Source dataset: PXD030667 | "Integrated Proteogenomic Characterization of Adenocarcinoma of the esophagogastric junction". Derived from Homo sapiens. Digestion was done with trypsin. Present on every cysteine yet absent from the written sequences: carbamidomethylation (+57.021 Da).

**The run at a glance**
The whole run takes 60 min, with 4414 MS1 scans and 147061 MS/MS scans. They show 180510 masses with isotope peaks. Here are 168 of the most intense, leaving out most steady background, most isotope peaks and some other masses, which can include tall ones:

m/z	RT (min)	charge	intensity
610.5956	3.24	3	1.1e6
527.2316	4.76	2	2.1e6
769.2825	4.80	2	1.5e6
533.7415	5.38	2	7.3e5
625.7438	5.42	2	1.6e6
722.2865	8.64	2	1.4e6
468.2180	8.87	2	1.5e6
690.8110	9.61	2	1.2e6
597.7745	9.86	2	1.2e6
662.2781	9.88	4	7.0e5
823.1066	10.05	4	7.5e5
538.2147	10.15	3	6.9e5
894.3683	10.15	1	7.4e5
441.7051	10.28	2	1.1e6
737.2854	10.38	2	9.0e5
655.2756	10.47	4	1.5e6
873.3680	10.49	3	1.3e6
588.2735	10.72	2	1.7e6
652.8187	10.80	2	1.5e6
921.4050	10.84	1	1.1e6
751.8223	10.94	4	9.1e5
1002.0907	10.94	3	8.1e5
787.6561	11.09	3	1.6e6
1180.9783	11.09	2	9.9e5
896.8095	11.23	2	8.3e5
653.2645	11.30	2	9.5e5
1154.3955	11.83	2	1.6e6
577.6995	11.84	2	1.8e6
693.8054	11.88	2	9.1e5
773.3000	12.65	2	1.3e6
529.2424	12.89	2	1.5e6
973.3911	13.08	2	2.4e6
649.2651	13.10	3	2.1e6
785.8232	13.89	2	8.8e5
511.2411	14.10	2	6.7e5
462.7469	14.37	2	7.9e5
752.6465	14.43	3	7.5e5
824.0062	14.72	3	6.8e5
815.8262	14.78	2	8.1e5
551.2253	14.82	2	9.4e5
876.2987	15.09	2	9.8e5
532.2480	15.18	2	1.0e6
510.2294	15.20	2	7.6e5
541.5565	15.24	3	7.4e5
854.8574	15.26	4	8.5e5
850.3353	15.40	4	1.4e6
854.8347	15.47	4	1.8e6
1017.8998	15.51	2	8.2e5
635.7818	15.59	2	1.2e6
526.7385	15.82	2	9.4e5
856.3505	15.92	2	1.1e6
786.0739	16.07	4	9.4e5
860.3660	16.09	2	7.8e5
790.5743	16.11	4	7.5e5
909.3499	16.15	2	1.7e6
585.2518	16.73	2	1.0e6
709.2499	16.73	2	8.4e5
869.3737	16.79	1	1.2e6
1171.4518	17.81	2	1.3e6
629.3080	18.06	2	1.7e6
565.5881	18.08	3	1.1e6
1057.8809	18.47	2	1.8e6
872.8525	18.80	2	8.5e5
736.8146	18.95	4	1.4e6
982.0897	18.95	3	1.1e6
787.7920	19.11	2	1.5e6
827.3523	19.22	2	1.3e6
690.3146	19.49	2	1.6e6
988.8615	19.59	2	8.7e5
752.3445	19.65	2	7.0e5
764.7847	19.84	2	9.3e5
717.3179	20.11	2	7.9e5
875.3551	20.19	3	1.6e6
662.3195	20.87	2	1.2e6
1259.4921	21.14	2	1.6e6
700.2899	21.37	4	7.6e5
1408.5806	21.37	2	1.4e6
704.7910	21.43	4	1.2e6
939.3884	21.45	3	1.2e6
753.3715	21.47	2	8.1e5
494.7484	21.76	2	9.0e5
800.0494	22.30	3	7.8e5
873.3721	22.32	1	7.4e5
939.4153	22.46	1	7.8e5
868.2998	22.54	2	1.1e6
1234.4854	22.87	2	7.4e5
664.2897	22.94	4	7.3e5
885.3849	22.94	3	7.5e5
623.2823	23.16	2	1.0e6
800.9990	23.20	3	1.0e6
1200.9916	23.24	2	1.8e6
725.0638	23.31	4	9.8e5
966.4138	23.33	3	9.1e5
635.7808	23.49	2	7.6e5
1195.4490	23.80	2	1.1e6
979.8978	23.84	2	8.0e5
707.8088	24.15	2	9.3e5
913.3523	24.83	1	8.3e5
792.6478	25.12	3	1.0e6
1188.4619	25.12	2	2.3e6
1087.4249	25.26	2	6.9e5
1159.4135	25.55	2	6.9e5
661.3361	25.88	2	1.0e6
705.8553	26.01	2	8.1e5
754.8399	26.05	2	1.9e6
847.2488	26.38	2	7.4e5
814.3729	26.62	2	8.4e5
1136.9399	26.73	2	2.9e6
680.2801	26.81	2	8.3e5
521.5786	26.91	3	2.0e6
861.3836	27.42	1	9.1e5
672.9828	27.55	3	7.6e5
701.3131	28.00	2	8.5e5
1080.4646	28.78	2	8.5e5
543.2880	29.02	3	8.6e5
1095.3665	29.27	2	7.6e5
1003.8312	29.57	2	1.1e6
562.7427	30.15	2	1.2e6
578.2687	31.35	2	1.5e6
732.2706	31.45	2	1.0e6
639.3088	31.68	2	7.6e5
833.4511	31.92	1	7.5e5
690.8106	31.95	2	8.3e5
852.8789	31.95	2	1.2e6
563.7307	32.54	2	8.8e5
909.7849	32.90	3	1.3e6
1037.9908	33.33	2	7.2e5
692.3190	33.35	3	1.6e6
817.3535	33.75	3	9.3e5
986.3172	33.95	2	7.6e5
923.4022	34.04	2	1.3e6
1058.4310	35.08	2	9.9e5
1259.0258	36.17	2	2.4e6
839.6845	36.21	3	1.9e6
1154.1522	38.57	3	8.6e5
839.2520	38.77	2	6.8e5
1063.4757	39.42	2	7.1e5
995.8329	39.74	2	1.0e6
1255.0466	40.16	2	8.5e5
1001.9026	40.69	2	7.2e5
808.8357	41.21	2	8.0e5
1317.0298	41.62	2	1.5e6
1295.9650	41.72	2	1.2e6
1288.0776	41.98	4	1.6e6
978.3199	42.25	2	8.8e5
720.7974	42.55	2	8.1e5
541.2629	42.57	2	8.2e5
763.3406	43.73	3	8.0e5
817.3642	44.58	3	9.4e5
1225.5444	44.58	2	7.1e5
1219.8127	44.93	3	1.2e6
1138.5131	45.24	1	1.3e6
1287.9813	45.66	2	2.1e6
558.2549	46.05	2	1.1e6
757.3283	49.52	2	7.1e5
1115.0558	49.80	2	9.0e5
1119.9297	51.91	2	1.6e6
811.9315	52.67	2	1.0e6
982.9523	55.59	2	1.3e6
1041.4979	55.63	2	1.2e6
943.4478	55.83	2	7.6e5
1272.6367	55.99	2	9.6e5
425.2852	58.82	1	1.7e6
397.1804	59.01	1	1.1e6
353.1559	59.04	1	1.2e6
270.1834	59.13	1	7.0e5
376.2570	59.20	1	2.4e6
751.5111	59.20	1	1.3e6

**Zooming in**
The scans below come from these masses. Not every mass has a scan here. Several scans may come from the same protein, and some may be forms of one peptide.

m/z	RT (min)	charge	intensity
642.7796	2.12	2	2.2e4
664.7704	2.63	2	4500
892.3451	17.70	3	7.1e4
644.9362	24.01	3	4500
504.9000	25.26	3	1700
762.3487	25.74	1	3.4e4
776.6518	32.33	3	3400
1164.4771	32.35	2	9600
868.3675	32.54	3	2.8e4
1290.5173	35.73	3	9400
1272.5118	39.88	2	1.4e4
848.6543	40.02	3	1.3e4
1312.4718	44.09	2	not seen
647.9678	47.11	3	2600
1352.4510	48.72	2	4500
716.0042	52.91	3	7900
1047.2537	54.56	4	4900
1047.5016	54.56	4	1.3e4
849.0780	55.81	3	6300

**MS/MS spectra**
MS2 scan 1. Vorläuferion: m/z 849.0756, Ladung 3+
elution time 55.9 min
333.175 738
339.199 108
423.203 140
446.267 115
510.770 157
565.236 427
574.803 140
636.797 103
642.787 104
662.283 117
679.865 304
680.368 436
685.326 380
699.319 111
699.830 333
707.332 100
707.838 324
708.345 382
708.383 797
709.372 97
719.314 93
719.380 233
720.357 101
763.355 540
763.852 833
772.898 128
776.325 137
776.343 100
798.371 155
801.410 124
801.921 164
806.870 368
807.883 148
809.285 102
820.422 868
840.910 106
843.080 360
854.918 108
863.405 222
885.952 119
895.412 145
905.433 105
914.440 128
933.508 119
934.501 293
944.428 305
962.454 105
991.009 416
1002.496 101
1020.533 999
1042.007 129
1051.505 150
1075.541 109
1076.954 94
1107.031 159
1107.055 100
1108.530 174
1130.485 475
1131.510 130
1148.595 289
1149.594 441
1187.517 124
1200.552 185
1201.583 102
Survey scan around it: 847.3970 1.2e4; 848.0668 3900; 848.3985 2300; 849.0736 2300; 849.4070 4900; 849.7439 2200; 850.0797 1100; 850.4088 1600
Best candidate: KTS[+79.9663]PAPGGPAGEGPLQSLTCLIGEK (very likely); KT[+79.9663]SPAPGGPAGEGPLQSLTCLIGEK (long shot)
Localization is not certain.
Assigned peaks for the first candidate: 333.175: y3 | 339.199: internal PLQ | 446.267: y4 | 510.770: y9 2+ | 565.236: b5 | 574.803: y10 2+ | 642.787: b14 2+ | 662.283: b6 | 679.865: y12 2+ | 680.368: y12 2+ isotope | 699.319: b15 2+ | 708.383: y13 2+ | 719.314: b7 | 719.380: y6 | 763.355: b16 2+ | 763.852: b16 2+ isotope | 772.898: y14 2+ | 776.343: b8 | 798.371: b17-NH3 2+ | 801.410: y15 2+ | 806.870: b17 2+ | 820.422: y7 | 843.080: prec-H2O 3+ | 863.405: b18 2+ | 905.433: b19-NH3 2+ | 933.508: y8 | 944.428: b10 | 991.009: y20 2+ | 1020.533: y9 | 1107.031: b22 2+ | 1130.485: b12 | 1148.595: y10 | 1187.517: b13 | 1200.552: y24-NH3 2+

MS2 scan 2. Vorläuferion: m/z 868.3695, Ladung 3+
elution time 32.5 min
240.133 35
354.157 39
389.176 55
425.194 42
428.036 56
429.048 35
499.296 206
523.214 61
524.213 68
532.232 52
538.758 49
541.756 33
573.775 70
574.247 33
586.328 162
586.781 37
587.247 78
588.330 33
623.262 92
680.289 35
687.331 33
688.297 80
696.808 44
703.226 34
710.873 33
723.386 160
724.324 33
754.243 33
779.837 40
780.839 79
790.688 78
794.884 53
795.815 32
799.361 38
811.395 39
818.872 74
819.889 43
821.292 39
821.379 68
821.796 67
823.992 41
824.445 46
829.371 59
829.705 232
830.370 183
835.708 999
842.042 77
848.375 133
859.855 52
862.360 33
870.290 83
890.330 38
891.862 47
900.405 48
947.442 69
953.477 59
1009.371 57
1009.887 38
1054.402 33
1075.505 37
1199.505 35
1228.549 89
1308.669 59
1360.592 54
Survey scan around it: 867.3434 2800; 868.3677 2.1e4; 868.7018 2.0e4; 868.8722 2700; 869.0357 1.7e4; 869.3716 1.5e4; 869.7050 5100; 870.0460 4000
Best candidate: HSGGHFT[+79.9663]AAVQAMDCETHSPQVR (toss-up); HS[+79.9663]GGHFTAAVQAMDCETHSPQVR (toss-up)
Localization is not certain.
Assigned peaks for the first candidate: 389.176: b8-H3PO4 2+ | 499.296: y4 | 523.214: b10 2+ | 573.775: b12-H3PO4 2+ | 586.328: y5 | 587.247: b11 2+ | 623.262: b6 | 680.289: y11 2+ | 696.808: b14-H3PO4 2+ | 723.386: y6 | 779.837: y13 2+ | 829.371: y14 2+ | 835.708: prec-H3PO4 3+ | 848.375: b9-H3PO4 | 862.360: prec-H2O 3+ | 890.330: b16 2+ | 891.862: b17-H3PO4 2+ | 900.405: y16 2+ | 947.442: b10-H3PO4 | 953.477: y8 | 1075.505: b11-H3PO4

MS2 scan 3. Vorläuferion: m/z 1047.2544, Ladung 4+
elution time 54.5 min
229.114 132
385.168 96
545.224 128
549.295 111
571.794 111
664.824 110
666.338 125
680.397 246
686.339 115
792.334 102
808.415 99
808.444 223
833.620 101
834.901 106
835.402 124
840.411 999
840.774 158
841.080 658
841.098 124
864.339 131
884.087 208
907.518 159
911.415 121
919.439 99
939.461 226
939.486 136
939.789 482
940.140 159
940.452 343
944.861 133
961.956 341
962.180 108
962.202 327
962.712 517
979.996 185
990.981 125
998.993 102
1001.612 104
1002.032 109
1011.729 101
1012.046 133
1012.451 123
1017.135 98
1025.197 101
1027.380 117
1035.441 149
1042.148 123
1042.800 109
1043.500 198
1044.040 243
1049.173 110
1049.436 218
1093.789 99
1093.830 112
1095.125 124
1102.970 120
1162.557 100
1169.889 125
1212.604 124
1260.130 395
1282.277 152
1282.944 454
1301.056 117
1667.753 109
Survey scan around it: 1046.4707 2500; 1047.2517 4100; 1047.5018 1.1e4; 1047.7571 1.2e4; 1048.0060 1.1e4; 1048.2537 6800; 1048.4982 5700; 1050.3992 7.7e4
Best candidate: EVLPGALQVCSSEPAEPPGTPPASHSHLDAAPLPTVVY[+79.9663]SK (toss-up); EVLPGALQVCSSEPAEPPGT[+79.9663]PPASHSHLDAAPLPTVVYSK (long shot)
Localization is not certain.
Assigned peaks for the first candidate: 229.114: b2 | 385.168: internal SEPA | 549.295: b6-H2O | 680.397: b7 | 808.444: b8 | 840.411: y24 3+ | 907.518: b9 | 939.461: y27 3+ | 939.789: y27 3+ isotope | 961.956: y37 4+ | 962.202: y37 4+ isotope | 1093.830: y31 3+ | 1260.130: y24 2+ | 1282.277: y37 3+ | 1667.753: b16

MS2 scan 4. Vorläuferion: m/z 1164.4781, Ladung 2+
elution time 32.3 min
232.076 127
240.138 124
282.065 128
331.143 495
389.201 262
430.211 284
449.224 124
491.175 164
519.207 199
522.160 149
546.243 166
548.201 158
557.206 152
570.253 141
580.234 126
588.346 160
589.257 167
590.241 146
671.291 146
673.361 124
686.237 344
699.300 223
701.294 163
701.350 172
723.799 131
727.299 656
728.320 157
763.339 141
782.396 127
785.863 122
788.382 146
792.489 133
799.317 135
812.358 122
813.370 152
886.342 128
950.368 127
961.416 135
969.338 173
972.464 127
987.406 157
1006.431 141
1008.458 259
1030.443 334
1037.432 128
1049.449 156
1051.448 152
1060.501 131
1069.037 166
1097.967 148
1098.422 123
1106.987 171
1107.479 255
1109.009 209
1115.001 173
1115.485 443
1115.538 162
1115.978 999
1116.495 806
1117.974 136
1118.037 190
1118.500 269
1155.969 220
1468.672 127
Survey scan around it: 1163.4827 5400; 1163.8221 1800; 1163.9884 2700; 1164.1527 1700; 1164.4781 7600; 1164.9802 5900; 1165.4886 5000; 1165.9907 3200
Best candidate: ACVVCHPSDSLDTSIEKNS[+79.9663]E (very likely)
Assigned peaks: 232.076: b2 | 331.143: b3 | 430.211: b4 | 519.207: internal CVVC | 557.206: y4 | 590.241: b5 | 671.291: b12 2+ | 686.237: y5 | 699.300: a6 | 701.350: y6-H3PO4 | 727.299: b6 | 788.382: y7-H3PO4 | 799.317: y6 | 886.342: y7 | 987.406: y8 | 1115.485: prec-H3PO4 2+ | 1115.978: prec-H3PO4 2+ isotope | 1155.969: prec-NH3 2+

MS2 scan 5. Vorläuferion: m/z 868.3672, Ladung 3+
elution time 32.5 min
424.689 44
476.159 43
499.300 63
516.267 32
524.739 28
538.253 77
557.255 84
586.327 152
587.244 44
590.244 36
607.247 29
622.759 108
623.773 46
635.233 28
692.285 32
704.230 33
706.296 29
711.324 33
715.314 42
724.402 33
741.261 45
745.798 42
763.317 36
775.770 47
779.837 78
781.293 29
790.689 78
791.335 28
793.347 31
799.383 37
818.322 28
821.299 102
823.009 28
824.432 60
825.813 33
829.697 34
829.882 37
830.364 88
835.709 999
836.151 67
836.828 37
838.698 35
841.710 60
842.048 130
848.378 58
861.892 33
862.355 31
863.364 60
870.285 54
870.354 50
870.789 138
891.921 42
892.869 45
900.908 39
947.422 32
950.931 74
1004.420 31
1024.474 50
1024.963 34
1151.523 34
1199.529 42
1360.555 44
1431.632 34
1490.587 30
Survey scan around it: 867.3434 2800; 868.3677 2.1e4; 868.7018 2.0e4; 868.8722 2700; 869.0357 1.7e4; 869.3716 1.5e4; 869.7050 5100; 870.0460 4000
Best candidate: HS[+79.9663]GGHFTAAVQAMDCETHSPQVR (near certain)
Assigned peaks: 424.689: b9-H3PO4 2+ | 499.300: y4 | 538.253: b11-H3PO4 2+ | 557.255: y9 2+ | 586.327: y5 | 587.244: b11 2+ | 622.759: b12 2+ | 706.296: b7-H3PO4 | 745.798: b14 2+ | 779.837: y13 2+ | 824.432: y7 | 825.813: b15 2+ | 835.709: prec-H3PO4 3+ | 848.378: b9-H3PO4 | 862.355: prec-H2O 3+ | 950.931: y17 2+ | 1024.474: y18 2+ | 1490.587: b14

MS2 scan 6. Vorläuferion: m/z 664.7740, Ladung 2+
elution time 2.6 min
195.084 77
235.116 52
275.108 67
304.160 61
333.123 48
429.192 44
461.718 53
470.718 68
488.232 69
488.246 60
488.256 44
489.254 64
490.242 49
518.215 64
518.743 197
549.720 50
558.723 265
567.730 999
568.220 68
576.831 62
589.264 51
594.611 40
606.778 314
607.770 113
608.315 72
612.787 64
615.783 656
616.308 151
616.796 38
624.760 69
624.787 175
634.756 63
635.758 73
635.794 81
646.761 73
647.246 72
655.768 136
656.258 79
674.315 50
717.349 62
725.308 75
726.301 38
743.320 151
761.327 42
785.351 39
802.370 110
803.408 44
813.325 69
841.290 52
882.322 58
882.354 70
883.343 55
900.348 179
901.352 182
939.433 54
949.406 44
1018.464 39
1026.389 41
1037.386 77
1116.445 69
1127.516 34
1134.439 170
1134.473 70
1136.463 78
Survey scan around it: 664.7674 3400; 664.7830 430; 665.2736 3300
Best candidate: GHPHSASS[+79.9663]PSER (toss-up); GHPHS[+79.9663]ASSPSER (long shot); GHPHSAS[+79.9663]SPSER (long shot); GHPHSASSPS[+79.9663]ER (long shot)
Localization is not certain.
Assigned peaks for the first candidate: 195.084: b2 | 235.116: internal HP | 304.160: y2 | 429.192: b4 | 488.246: y4 | 518.743: y10-H3PO4 2+ | 558.723: y10-H2O 2+ | 567.730: y10 2+ | 615.783: prec-H3PO4 2+ | 655.768: prec-H2O 2+ | 656.258: prec-NH3 2+ | 743.320: b8-H3PO4 | 802.370: y8-H3PO4 | 813.325: y7 | 841.290: b8 | 882.322: y8-H2O | 900.348: y8 | 901.352: y8 isotope | 939.433: y9-H3PO4 | 1037.386: y9 | 1116.445: y10-H2O | 1134.473: y10

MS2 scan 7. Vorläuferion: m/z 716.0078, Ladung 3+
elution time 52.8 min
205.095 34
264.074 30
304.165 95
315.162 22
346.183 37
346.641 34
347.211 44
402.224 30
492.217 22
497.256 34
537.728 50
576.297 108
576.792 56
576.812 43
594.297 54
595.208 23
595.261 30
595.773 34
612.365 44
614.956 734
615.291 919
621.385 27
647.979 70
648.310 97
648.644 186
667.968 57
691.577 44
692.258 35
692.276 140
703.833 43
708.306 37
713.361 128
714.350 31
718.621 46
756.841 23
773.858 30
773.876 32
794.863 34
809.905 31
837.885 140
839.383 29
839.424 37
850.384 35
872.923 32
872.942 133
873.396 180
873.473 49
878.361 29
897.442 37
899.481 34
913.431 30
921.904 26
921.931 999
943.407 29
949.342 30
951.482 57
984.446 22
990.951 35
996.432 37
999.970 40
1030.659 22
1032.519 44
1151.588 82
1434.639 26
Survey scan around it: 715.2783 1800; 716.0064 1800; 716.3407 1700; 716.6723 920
Best candidate: FGVPAEGRT[+79.9663]PPPFPGEPWK (near certain)
Assigned peaks: 205.095: b2 | 304.165: b3 | 576.297: y10 2+ | 614.956: y16 3+ | 615.291: y16 3+ isotope | 647.979: y17 3+ | 648.310: y17 3+ isotope | 648.644: y17 3+ 2nd isotope | 692.276: internal PAEGRT[+79.9663] | 713.361: y6 | 809.905: b16-H3PO4 2+ | 837.885: y14 2+ | 850.384: b16-NH3 2+ | 872.942: y16-H3PO4 2+ | 873.396: y15 2+ | 921.931: y16 2+ | 999.970: y18 2+ | 1151.588: y10

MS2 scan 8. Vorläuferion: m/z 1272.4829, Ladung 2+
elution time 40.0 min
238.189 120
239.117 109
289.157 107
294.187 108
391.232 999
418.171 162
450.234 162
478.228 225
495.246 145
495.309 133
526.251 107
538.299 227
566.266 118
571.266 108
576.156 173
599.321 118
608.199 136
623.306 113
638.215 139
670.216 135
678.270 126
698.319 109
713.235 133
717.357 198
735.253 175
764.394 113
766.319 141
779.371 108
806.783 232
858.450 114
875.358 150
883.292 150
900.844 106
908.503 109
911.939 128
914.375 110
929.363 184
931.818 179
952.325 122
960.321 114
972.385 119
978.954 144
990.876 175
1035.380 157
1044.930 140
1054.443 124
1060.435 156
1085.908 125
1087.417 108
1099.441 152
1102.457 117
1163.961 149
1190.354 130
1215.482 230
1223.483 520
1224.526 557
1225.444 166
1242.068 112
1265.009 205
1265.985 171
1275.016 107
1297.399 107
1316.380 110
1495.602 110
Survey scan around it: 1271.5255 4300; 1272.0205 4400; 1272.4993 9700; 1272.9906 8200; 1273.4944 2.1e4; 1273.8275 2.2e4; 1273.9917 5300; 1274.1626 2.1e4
Best candidate: AVSGYQSHDDSS[+79.9663]DNSECSFPFK (long shot); AVSGYQSHDDS[+79.9663]SDNSECSFPFK (long shot); AVSGYQSHDDSSDNS[+79.9663]ECSFPFK (long shot); AVSGYQSHDDSSDNSECS[+79.9663]FPFK (long shot)
Localization is not certain.
Assigned peaks for the first candidate: 294.187: y2 | 391.232: y3 | 450.234: a5 | 478.228: b5 | 538.299: y4 | 806.783: b15-H2O 2+ | 960.321: b17 2+ | 1060.435: b10 | 1223.483: prec-H3PO4 2+

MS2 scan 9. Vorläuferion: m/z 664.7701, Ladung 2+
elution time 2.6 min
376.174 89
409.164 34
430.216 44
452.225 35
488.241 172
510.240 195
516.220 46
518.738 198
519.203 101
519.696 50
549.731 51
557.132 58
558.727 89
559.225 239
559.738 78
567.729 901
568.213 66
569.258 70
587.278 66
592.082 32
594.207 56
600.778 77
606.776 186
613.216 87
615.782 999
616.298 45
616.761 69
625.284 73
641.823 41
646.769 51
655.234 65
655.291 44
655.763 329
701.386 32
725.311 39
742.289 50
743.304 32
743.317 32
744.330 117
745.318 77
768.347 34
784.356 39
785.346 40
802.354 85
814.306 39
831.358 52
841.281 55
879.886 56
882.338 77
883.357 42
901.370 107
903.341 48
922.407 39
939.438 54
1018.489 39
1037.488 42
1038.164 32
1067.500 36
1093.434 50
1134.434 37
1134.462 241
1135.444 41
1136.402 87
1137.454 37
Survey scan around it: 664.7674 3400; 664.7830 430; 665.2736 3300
Best candidate: GHPHSASS[+79.9663]PSER (likely); GHPHS[+79.9663]ASSPSER (long shot); GHPHSAS[+79.9663]SPSER (long shot)
Localization is not certain.
Assigned peaks for the first candidate: 488.241: y4 | 516.220: b5 | 518.738: y10-H3PO4 2+ | 519.203: y9 2+ | 558.727: y10-H2O 2+ | 559.225: y10-NH3 2+ | 567.729: y10 2+ | 569.258: b6-H2O | 587.278: b6 | 615.782: prec-H3PO4 2+ | 655.234: y5 | 655.763: prec-H2O 2+ | 742.289: y6 | 743.317: b8-H3PO4 | 802.354: y8-H3PO4 | 841.281: b8 | 882.338: y8-H2O | 939.438: y9-H3PO4 | 1134.462: y10 | 1136.402: b11-H2O

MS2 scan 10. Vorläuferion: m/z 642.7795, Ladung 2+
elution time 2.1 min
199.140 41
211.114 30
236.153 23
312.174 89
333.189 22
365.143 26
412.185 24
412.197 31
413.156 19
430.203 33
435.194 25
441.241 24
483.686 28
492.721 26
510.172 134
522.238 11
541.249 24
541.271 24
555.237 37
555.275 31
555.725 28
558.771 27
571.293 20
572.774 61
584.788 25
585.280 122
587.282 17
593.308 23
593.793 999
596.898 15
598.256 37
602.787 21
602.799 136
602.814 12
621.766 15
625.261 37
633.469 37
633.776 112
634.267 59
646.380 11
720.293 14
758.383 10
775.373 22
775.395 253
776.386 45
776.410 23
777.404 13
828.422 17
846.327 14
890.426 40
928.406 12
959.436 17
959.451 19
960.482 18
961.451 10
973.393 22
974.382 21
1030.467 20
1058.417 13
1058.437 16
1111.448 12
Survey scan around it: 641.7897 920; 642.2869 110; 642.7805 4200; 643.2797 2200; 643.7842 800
Best candidate: ARS[+79.9663]DPTHQHR (near certain)
Assigned peaks: 312.174: y2 | 412.197: b4-H3PO4 | 510.172: b4 | 555.725: b9 2+ | 593.793: prec-H3PO4 2+ | 598.256: y9-H2O 2+ | 633.776: prec-H2O 2+ | 634.267: prec-NH3 2+ | 758.383: y6-NH3 | 775.395: y6 | 890.426: y7 | 959.451: y8-H3PO4 | 973.393: b8

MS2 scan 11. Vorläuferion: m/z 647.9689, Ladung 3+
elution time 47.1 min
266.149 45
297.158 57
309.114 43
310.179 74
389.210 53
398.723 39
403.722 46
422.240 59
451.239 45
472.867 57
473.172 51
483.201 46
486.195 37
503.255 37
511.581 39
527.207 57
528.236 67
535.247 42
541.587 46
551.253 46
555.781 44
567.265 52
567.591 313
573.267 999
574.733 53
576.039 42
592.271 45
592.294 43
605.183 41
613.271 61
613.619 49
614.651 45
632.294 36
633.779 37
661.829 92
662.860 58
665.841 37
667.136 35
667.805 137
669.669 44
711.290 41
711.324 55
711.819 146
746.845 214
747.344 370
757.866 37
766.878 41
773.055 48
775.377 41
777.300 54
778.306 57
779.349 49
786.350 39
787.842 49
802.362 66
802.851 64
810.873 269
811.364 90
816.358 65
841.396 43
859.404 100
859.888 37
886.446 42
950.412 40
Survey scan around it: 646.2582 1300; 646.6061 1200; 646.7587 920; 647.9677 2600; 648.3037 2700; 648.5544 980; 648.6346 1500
Best candidate: unknown

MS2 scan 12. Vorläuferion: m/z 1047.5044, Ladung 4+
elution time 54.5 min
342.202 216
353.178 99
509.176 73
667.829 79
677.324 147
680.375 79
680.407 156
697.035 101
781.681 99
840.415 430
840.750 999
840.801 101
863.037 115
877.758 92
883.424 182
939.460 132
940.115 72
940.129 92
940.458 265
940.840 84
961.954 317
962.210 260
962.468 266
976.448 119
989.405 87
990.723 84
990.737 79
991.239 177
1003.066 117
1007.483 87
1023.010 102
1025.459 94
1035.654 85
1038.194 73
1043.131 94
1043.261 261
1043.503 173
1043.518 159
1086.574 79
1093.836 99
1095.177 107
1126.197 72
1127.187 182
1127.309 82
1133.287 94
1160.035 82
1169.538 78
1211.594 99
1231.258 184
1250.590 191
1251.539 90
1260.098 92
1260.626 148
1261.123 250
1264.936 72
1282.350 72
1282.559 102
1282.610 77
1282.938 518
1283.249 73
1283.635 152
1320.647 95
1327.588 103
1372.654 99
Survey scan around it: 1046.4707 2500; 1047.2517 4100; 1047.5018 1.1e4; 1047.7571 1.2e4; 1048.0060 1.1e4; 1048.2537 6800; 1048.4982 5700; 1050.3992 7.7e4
Best candidate: unknown

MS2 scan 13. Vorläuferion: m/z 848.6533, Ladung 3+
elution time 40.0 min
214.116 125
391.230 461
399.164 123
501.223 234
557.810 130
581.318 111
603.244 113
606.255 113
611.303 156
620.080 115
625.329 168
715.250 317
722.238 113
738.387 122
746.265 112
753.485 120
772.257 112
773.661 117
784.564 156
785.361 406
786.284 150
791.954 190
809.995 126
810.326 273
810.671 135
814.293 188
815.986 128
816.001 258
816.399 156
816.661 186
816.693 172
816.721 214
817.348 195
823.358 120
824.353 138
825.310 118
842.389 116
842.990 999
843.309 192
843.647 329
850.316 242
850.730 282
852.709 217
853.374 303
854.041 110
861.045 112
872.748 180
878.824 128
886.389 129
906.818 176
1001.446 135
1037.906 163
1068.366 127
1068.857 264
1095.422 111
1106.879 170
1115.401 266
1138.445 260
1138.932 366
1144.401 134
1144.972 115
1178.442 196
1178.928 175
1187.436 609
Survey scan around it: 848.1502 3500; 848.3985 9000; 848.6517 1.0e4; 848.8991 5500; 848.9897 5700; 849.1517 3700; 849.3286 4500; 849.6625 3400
Best candidate: AVSGYQSHDDS[+79.9663]SDNSECSFPFK (long shot); AVSGYQSHDDSS[+79.9663]DNSECSFPFK (long shot); AVSGYQS[+79.9663]HDDSSDNSECSFPFK (long shot); AVSGY[+79.9663]QSHDDSSDNSECSFPFK (long shot)
Localization is not certain.
Assigned peaks for the first candidate: 391.230: y3 | 501.223: y8 2+ | 625.329: y5 | 715.250: b13 2+ | 772.257: b14 2+ | 785.361: y6 | 791.954: y20 3+ | 816.001: prec-H3PO4 3+ | 842.990: prec-NH3 3+ | 1001.446: y8 | 1068.366: b19-H2O 2+ | 1068.857: b19-NH3 2+ | 1106.879: y18-NH3 2+ | 1115.401: y18 2+ | 1138.445: y20-H3PO4 2+ | 1178.442: y20-H2O 2+ | 1178.928: y20-NH3 2+ | 1187.436: y20 2+

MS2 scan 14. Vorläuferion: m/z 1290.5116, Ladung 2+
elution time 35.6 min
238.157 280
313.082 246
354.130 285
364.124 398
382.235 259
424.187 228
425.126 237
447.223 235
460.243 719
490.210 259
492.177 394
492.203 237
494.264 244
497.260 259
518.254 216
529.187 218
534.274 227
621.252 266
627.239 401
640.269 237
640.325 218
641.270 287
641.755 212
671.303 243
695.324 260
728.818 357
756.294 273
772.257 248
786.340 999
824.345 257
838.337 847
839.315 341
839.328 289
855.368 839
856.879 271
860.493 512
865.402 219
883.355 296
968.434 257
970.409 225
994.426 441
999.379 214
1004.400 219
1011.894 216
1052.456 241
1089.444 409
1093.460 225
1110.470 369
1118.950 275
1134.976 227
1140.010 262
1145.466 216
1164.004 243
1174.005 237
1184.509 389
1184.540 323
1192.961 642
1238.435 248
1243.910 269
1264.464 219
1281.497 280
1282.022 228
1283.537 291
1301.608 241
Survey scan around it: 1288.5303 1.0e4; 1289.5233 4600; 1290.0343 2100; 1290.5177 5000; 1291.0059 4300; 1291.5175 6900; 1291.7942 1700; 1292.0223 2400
Best candidate: QGADREES[+79.9663]PMTGVCVQQS[+79.9663]PVASS (very likely)
Assigned peaks: 364.124: internal S[+79.9663]PV | 460.243: y5 | 627.239: y6 | 640.269: b6-NH3 | 786.340: b7 | 855.368: b8-H3PO4 | 883.355: y8 | 1011.894: b18-H3PO4 2+ | 1145.466: b21-H3PO4 2+ | 1184.509: b11-H3PO4 | 1264.464: b11-H2O | 1281.497: prec-H2O 2+ | 1282.022: prec-NH3 2+ | 1301.608: y13-H3PO4

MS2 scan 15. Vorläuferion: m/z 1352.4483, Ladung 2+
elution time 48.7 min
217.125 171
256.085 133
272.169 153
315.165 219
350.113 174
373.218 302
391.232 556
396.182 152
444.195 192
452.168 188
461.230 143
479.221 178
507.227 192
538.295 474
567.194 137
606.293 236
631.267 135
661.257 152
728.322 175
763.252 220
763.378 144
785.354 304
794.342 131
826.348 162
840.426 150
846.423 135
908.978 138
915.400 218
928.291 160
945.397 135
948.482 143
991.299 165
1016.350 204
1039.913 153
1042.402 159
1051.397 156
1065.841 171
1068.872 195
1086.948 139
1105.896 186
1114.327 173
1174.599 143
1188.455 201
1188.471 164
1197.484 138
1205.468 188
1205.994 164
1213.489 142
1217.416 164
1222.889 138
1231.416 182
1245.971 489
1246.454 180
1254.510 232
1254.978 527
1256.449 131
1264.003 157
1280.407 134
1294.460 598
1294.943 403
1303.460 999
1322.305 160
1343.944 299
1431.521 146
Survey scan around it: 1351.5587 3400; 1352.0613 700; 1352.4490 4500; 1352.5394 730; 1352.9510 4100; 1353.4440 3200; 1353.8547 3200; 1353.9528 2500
Best candidate: AVSGYQSHDDS[+79.9663]S[+79.9663]DNS[+79.9663]ECSFPFK (toss-up); AVSGYQSHDDS[+79.9663]S[+79.9663]DNSECS[+79.9663]FPFK (long shot)
Localization is not certain.
Assigned peaks for the first candidate: 315.165: b4 | 373.218: y3-H2O | 391.232: y3 | 538.295: y4 | 606.293: b6 | 763.252: b14-H3PO4 2+ | 785.354: y6 | 945.397: b9 | 991.299: b17-H3PO4 2+ | 1042.402: b10-H2O | 1303.460: prec-H3PO4 2+ | 1343.944: prec-NH3 2+

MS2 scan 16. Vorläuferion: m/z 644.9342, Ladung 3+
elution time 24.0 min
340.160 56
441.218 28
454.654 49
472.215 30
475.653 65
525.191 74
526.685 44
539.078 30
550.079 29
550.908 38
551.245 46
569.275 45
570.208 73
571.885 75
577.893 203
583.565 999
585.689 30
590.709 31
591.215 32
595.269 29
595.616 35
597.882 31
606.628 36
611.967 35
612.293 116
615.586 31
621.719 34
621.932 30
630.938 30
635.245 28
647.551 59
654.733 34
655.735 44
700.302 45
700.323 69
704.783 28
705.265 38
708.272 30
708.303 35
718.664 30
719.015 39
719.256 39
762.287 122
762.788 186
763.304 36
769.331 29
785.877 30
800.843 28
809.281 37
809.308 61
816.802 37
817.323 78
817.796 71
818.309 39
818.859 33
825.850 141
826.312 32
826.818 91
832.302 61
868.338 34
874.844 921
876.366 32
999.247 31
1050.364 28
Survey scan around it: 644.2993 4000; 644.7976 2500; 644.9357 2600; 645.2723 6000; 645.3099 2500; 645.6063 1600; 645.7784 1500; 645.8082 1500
Best candidate: ALPQNDDHY[+79.9663]VMQEHR (near certain)
Assigned peaks: 340.160: internal PQN | 441.218: y3 | 569.275: y4 | 570.208: internal PQNDD | 583.565: y13 3+ | 700.323: y5 | 705.265: y10 2+ | 762.287: y11 2+ | 762.788: y11 2+ isotope | 817.796: y12-NH3 2+ | 826.312: y12 2+ | 874.844: y13 2+

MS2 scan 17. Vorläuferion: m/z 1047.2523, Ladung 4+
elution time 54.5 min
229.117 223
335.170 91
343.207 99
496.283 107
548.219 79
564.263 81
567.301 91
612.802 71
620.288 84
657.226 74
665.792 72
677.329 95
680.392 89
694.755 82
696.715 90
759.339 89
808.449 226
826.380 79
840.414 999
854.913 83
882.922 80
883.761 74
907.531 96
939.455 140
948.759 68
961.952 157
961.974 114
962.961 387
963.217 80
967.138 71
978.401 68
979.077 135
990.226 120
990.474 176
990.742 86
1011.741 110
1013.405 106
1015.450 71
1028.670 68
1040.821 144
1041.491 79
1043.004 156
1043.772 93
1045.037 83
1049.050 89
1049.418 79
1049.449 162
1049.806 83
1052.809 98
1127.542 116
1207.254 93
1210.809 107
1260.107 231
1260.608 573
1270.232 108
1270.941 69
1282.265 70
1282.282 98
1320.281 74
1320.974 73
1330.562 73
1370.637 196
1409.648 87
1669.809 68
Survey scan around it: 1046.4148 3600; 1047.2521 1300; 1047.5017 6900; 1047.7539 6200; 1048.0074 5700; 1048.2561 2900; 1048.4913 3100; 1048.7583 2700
Best candidate: EVLPGALQVCSSEPAEPPGTPPASHSHLDAAPLPTVVY[+79.9663]SK (toss-up); EVLPGALQVCSSEPAEPPGT[+79.9663]PPASHSHLDAAPLPTVVYSK (long shot)
Localization is not certain.
Assigned peaks for the first candidate: 229.117: b2 | 496.283: b5 | 567.301: b6 | 680.392: b7 | 759.339: y6-NH3 | 808.449: b8 | 840.414: y24 3+ | 907.531: b9 | 939.455: y27 3+ | 961.952: y37 4+ | 990.226: y38 4+ | 990.474: y38 4+ isotope | 1043.004: prec-NH3 4+ | 1207.254: y34 3+ | 1260.107: y24 2+ | 1260.608: y24 2+ isotope | 1282.282: y37 3+ | 1370.637: b13

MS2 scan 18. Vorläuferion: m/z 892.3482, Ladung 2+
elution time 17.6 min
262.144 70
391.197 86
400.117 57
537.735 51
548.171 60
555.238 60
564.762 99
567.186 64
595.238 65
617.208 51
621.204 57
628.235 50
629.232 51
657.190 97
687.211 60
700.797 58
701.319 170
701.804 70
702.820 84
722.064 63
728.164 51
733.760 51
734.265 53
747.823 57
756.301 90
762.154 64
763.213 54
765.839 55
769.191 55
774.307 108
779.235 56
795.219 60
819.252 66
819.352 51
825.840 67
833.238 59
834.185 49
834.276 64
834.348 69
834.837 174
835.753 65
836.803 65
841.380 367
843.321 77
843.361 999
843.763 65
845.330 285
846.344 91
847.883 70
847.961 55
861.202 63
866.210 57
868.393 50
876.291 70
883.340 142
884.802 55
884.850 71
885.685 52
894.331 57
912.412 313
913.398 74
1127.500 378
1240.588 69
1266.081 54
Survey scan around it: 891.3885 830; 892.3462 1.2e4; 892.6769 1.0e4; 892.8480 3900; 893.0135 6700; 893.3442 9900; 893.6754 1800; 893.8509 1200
Best candidate: S[+79.9663]SECLSQAPESHESR (likely); SS[+79.9663]ECLSQAPESHESR (long shot)
Localization is not certain.
Assigned peaks for the first candidate: 391.197: y3 | 657.190: b5 | 756.301: b14-H3PO4 2+ | 774.307: b7-H3PO4 | 841.380: y7 | 843.361: prec-H3PO4 2+ | 845.330: b8-H3PO4 | 883.340: prec-H2O 2+ | 912.412: y8 | 1127.500: y10 | 1240.588: y11

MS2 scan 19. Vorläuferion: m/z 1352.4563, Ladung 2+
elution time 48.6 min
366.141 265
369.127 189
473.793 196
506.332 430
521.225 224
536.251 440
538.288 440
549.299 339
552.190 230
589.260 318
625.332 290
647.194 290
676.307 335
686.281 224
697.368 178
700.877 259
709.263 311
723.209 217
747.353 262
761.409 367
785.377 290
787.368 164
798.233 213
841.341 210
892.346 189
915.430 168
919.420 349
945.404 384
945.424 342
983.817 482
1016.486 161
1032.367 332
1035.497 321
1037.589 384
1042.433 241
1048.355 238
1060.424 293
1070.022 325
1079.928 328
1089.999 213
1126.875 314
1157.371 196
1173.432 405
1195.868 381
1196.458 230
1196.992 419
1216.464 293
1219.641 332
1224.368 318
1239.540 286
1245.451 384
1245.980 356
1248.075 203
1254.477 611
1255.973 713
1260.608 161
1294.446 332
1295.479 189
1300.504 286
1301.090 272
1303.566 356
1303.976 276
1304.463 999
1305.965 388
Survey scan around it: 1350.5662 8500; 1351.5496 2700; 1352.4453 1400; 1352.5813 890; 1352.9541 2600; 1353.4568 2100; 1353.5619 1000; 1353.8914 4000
Best candidate: AVSGYQSHDDS[+79.9663]S[+79.9663]DNS[+79.9663]ECSFPFK (toss-up); AVSGYQSHDDS[+79.9663]S[+79.9663]DNSECS[+79.9663]FPFK (long shot)
Localization is not certain.
Assigned peaks for the first candidate: 589.260: b6-NH3 | 625.332: y5 | 785.377: y6 | 945.404: b9 | 1042.433: b10-H2O | 1060.424: b10

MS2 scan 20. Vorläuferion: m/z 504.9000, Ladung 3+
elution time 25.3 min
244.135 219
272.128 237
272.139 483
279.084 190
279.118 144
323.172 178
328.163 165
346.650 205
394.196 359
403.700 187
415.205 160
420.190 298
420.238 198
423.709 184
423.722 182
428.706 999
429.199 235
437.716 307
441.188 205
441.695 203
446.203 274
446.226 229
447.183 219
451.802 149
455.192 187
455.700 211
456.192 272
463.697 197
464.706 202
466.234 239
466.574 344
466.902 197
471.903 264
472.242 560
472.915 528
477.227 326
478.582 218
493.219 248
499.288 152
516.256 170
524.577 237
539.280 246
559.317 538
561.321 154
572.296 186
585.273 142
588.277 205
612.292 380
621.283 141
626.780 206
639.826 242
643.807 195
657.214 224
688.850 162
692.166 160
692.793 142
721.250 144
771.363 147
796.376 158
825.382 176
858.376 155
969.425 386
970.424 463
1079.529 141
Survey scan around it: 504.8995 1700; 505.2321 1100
Best candidate: RDPFRDS[+79.9663]PLSSR (very likely)
Assigned peaks: 272.139: b2 | 328.163: b5-NH3 2+ | 394.196: b6 2+ | 428.706: b7-H3PO4 2+ | 472.242: prec-H3PO4 3+ | 477.227: b8-H3PO4 2+ | 516.256: b4 | 559.317: y5 | 572.296: y10-H3PO4 2+ | 612.292: y10-H2O 2+ | 621.283: y10 2+

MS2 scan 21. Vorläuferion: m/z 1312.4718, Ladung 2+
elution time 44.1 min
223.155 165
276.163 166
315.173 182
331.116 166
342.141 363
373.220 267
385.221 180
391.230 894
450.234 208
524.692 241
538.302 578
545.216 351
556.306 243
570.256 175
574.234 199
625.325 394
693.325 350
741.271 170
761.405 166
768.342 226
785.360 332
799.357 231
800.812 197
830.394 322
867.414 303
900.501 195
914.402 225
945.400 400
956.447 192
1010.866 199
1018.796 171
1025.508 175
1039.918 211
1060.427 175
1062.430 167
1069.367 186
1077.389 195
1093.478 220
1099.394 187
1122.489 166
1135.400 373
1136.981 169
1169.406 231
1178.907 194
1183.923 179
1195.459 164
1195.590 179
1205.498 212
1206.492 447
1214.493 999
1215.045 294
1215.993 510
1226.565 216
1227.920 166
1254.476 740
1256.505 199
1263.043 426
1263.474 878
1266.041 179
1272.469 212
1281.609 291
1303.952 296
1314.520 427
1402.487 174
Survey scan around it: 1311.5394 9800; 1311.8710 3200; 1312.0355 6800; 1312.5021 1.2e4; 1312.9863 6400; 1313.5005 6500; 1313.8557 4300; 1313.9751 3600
Best candidate: AVSGYQSHDDSS[+79.9663]DNS[+79.9663]ECSFPFK (toss-up); AVSGYQSHDDS[+79.9663]S[+79.9663]DNSECSFPFK (long shot); AVSGYQSHDDS[+79.9663]SDNS[+79.9663]ECSFPFK (long shot)
Localization is not certain.
Assigned peaks for the first candidate: 373.220: y3-H2O | 391.230: y3 | 538.302: y4 | 574.234: b11 2+ | 625.325: y5 | 693.325: b7 | 768.342: y6-NH3 | 785.360: y6 | 830.394: b8 | 914.402: y7 | 945.400: b9 | 1060.427: b10 | 1183.923: y19 2+ | 1195.459: y9 | 1263.474: prec-H3PO4 2+ | 1303.952: prec-NH3 2+

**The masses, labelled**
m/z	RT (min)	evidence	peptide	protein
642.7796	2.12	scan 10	ARS[+79.9663]DPTHQHR	DYRK1A
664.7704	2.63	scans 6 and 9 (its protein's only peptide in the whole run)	GHPHSASS[+79.9663]PSER (site uncertain)	NCAPH (rests on one peptide)
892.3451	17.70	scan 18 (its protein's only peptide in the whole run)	S[+79.9663]SECLSQAPESHESR (site uncertain)	SHROOM4 (rests on one peptide)
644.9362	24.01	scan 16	ALPQNDDHY[+79.9663]VMQEHR	TNK2
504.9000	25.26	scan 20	RDPFRDS[+79.9663]PLSSR	HSPB8
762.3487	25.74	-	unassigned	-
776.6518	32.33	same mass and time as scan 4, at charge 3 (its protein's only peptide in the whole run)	ACVVCHPSDSLDTSIEKNS[+79.9663]E	ADORA3 (rests on one peptide)
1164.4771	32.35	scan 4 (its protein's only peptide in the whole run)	ACVVCHPSDSLDTSIEKNS[+79.9663]E	ADORA3 (rests on one peptide)
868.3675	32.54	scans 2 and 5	HS[+79.9663]GGHFTAAVQAMDCETHSPQVR	DYRK1A
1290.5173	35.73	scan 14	QGADREES[+79.9663]PMTGVCVQQS[+79.9663]PVASS	DYRK1A
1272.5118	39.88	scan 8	AVSGYQSHDDSS[+79.9663]DNSECSFPFK (site uncertain)	ZMYM2
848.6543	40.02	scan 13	AVSGYQSHDDS[+79.9663]SDNSECSFPFK (site uncertain)	ZMYM2
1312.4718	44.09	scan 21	AVSGYQSHDDSS[+79.9663]DNS[+79.9663]ECSFPFK (site uncertain)	ZMYM2
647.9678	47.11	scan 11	unassigned	-
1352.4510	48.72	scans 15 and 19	AVSGYQSHDDS[+79.9663]S[+79.9663]DNS[+79.9663]ECSFPFK (only a guess)	ZMYM2, if the peptide is right
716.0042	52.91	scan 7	FGVPAEGRT[+79.9663]PPPFPGEPWK	HSPB8
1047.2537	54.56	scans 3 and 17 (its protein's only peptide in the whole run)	EVLPGALQVCSSEPAEPPGTPPASHSHLDAAPLPTVVY[+79.9663]SK (uncertain)	VWA5B2, if the peptide is right (rests on one peptide)
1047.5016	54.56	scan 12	unassigned	-
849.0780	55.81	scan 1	KTS[+79.9663]PAPGGPAGEGPLQSLTCLIGEK (site uncertain)	TNK2

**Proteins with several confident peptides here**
- Scans 1 and 16: 2 peptides of Activated CDC42 kinase 1 (TNK2, Q07912). These scans cover residues 100-124 and 276-290 of its 1038 residues.
- Scans 2, 5, 10 and 14: 3 peptides of Dual specificity tyrosine-phosphorylation-regulated kinase 1A (DYRK1A, Q13627). These scans cover residues 527-559 and 741-763 of its 763 residues.
- Scans 7 and 20: 2 peptides of Heat shock protein beta-8 (HSPB8, Q9UJY1). These scans cover residues 18-29 and 79-97 of its 196 residues.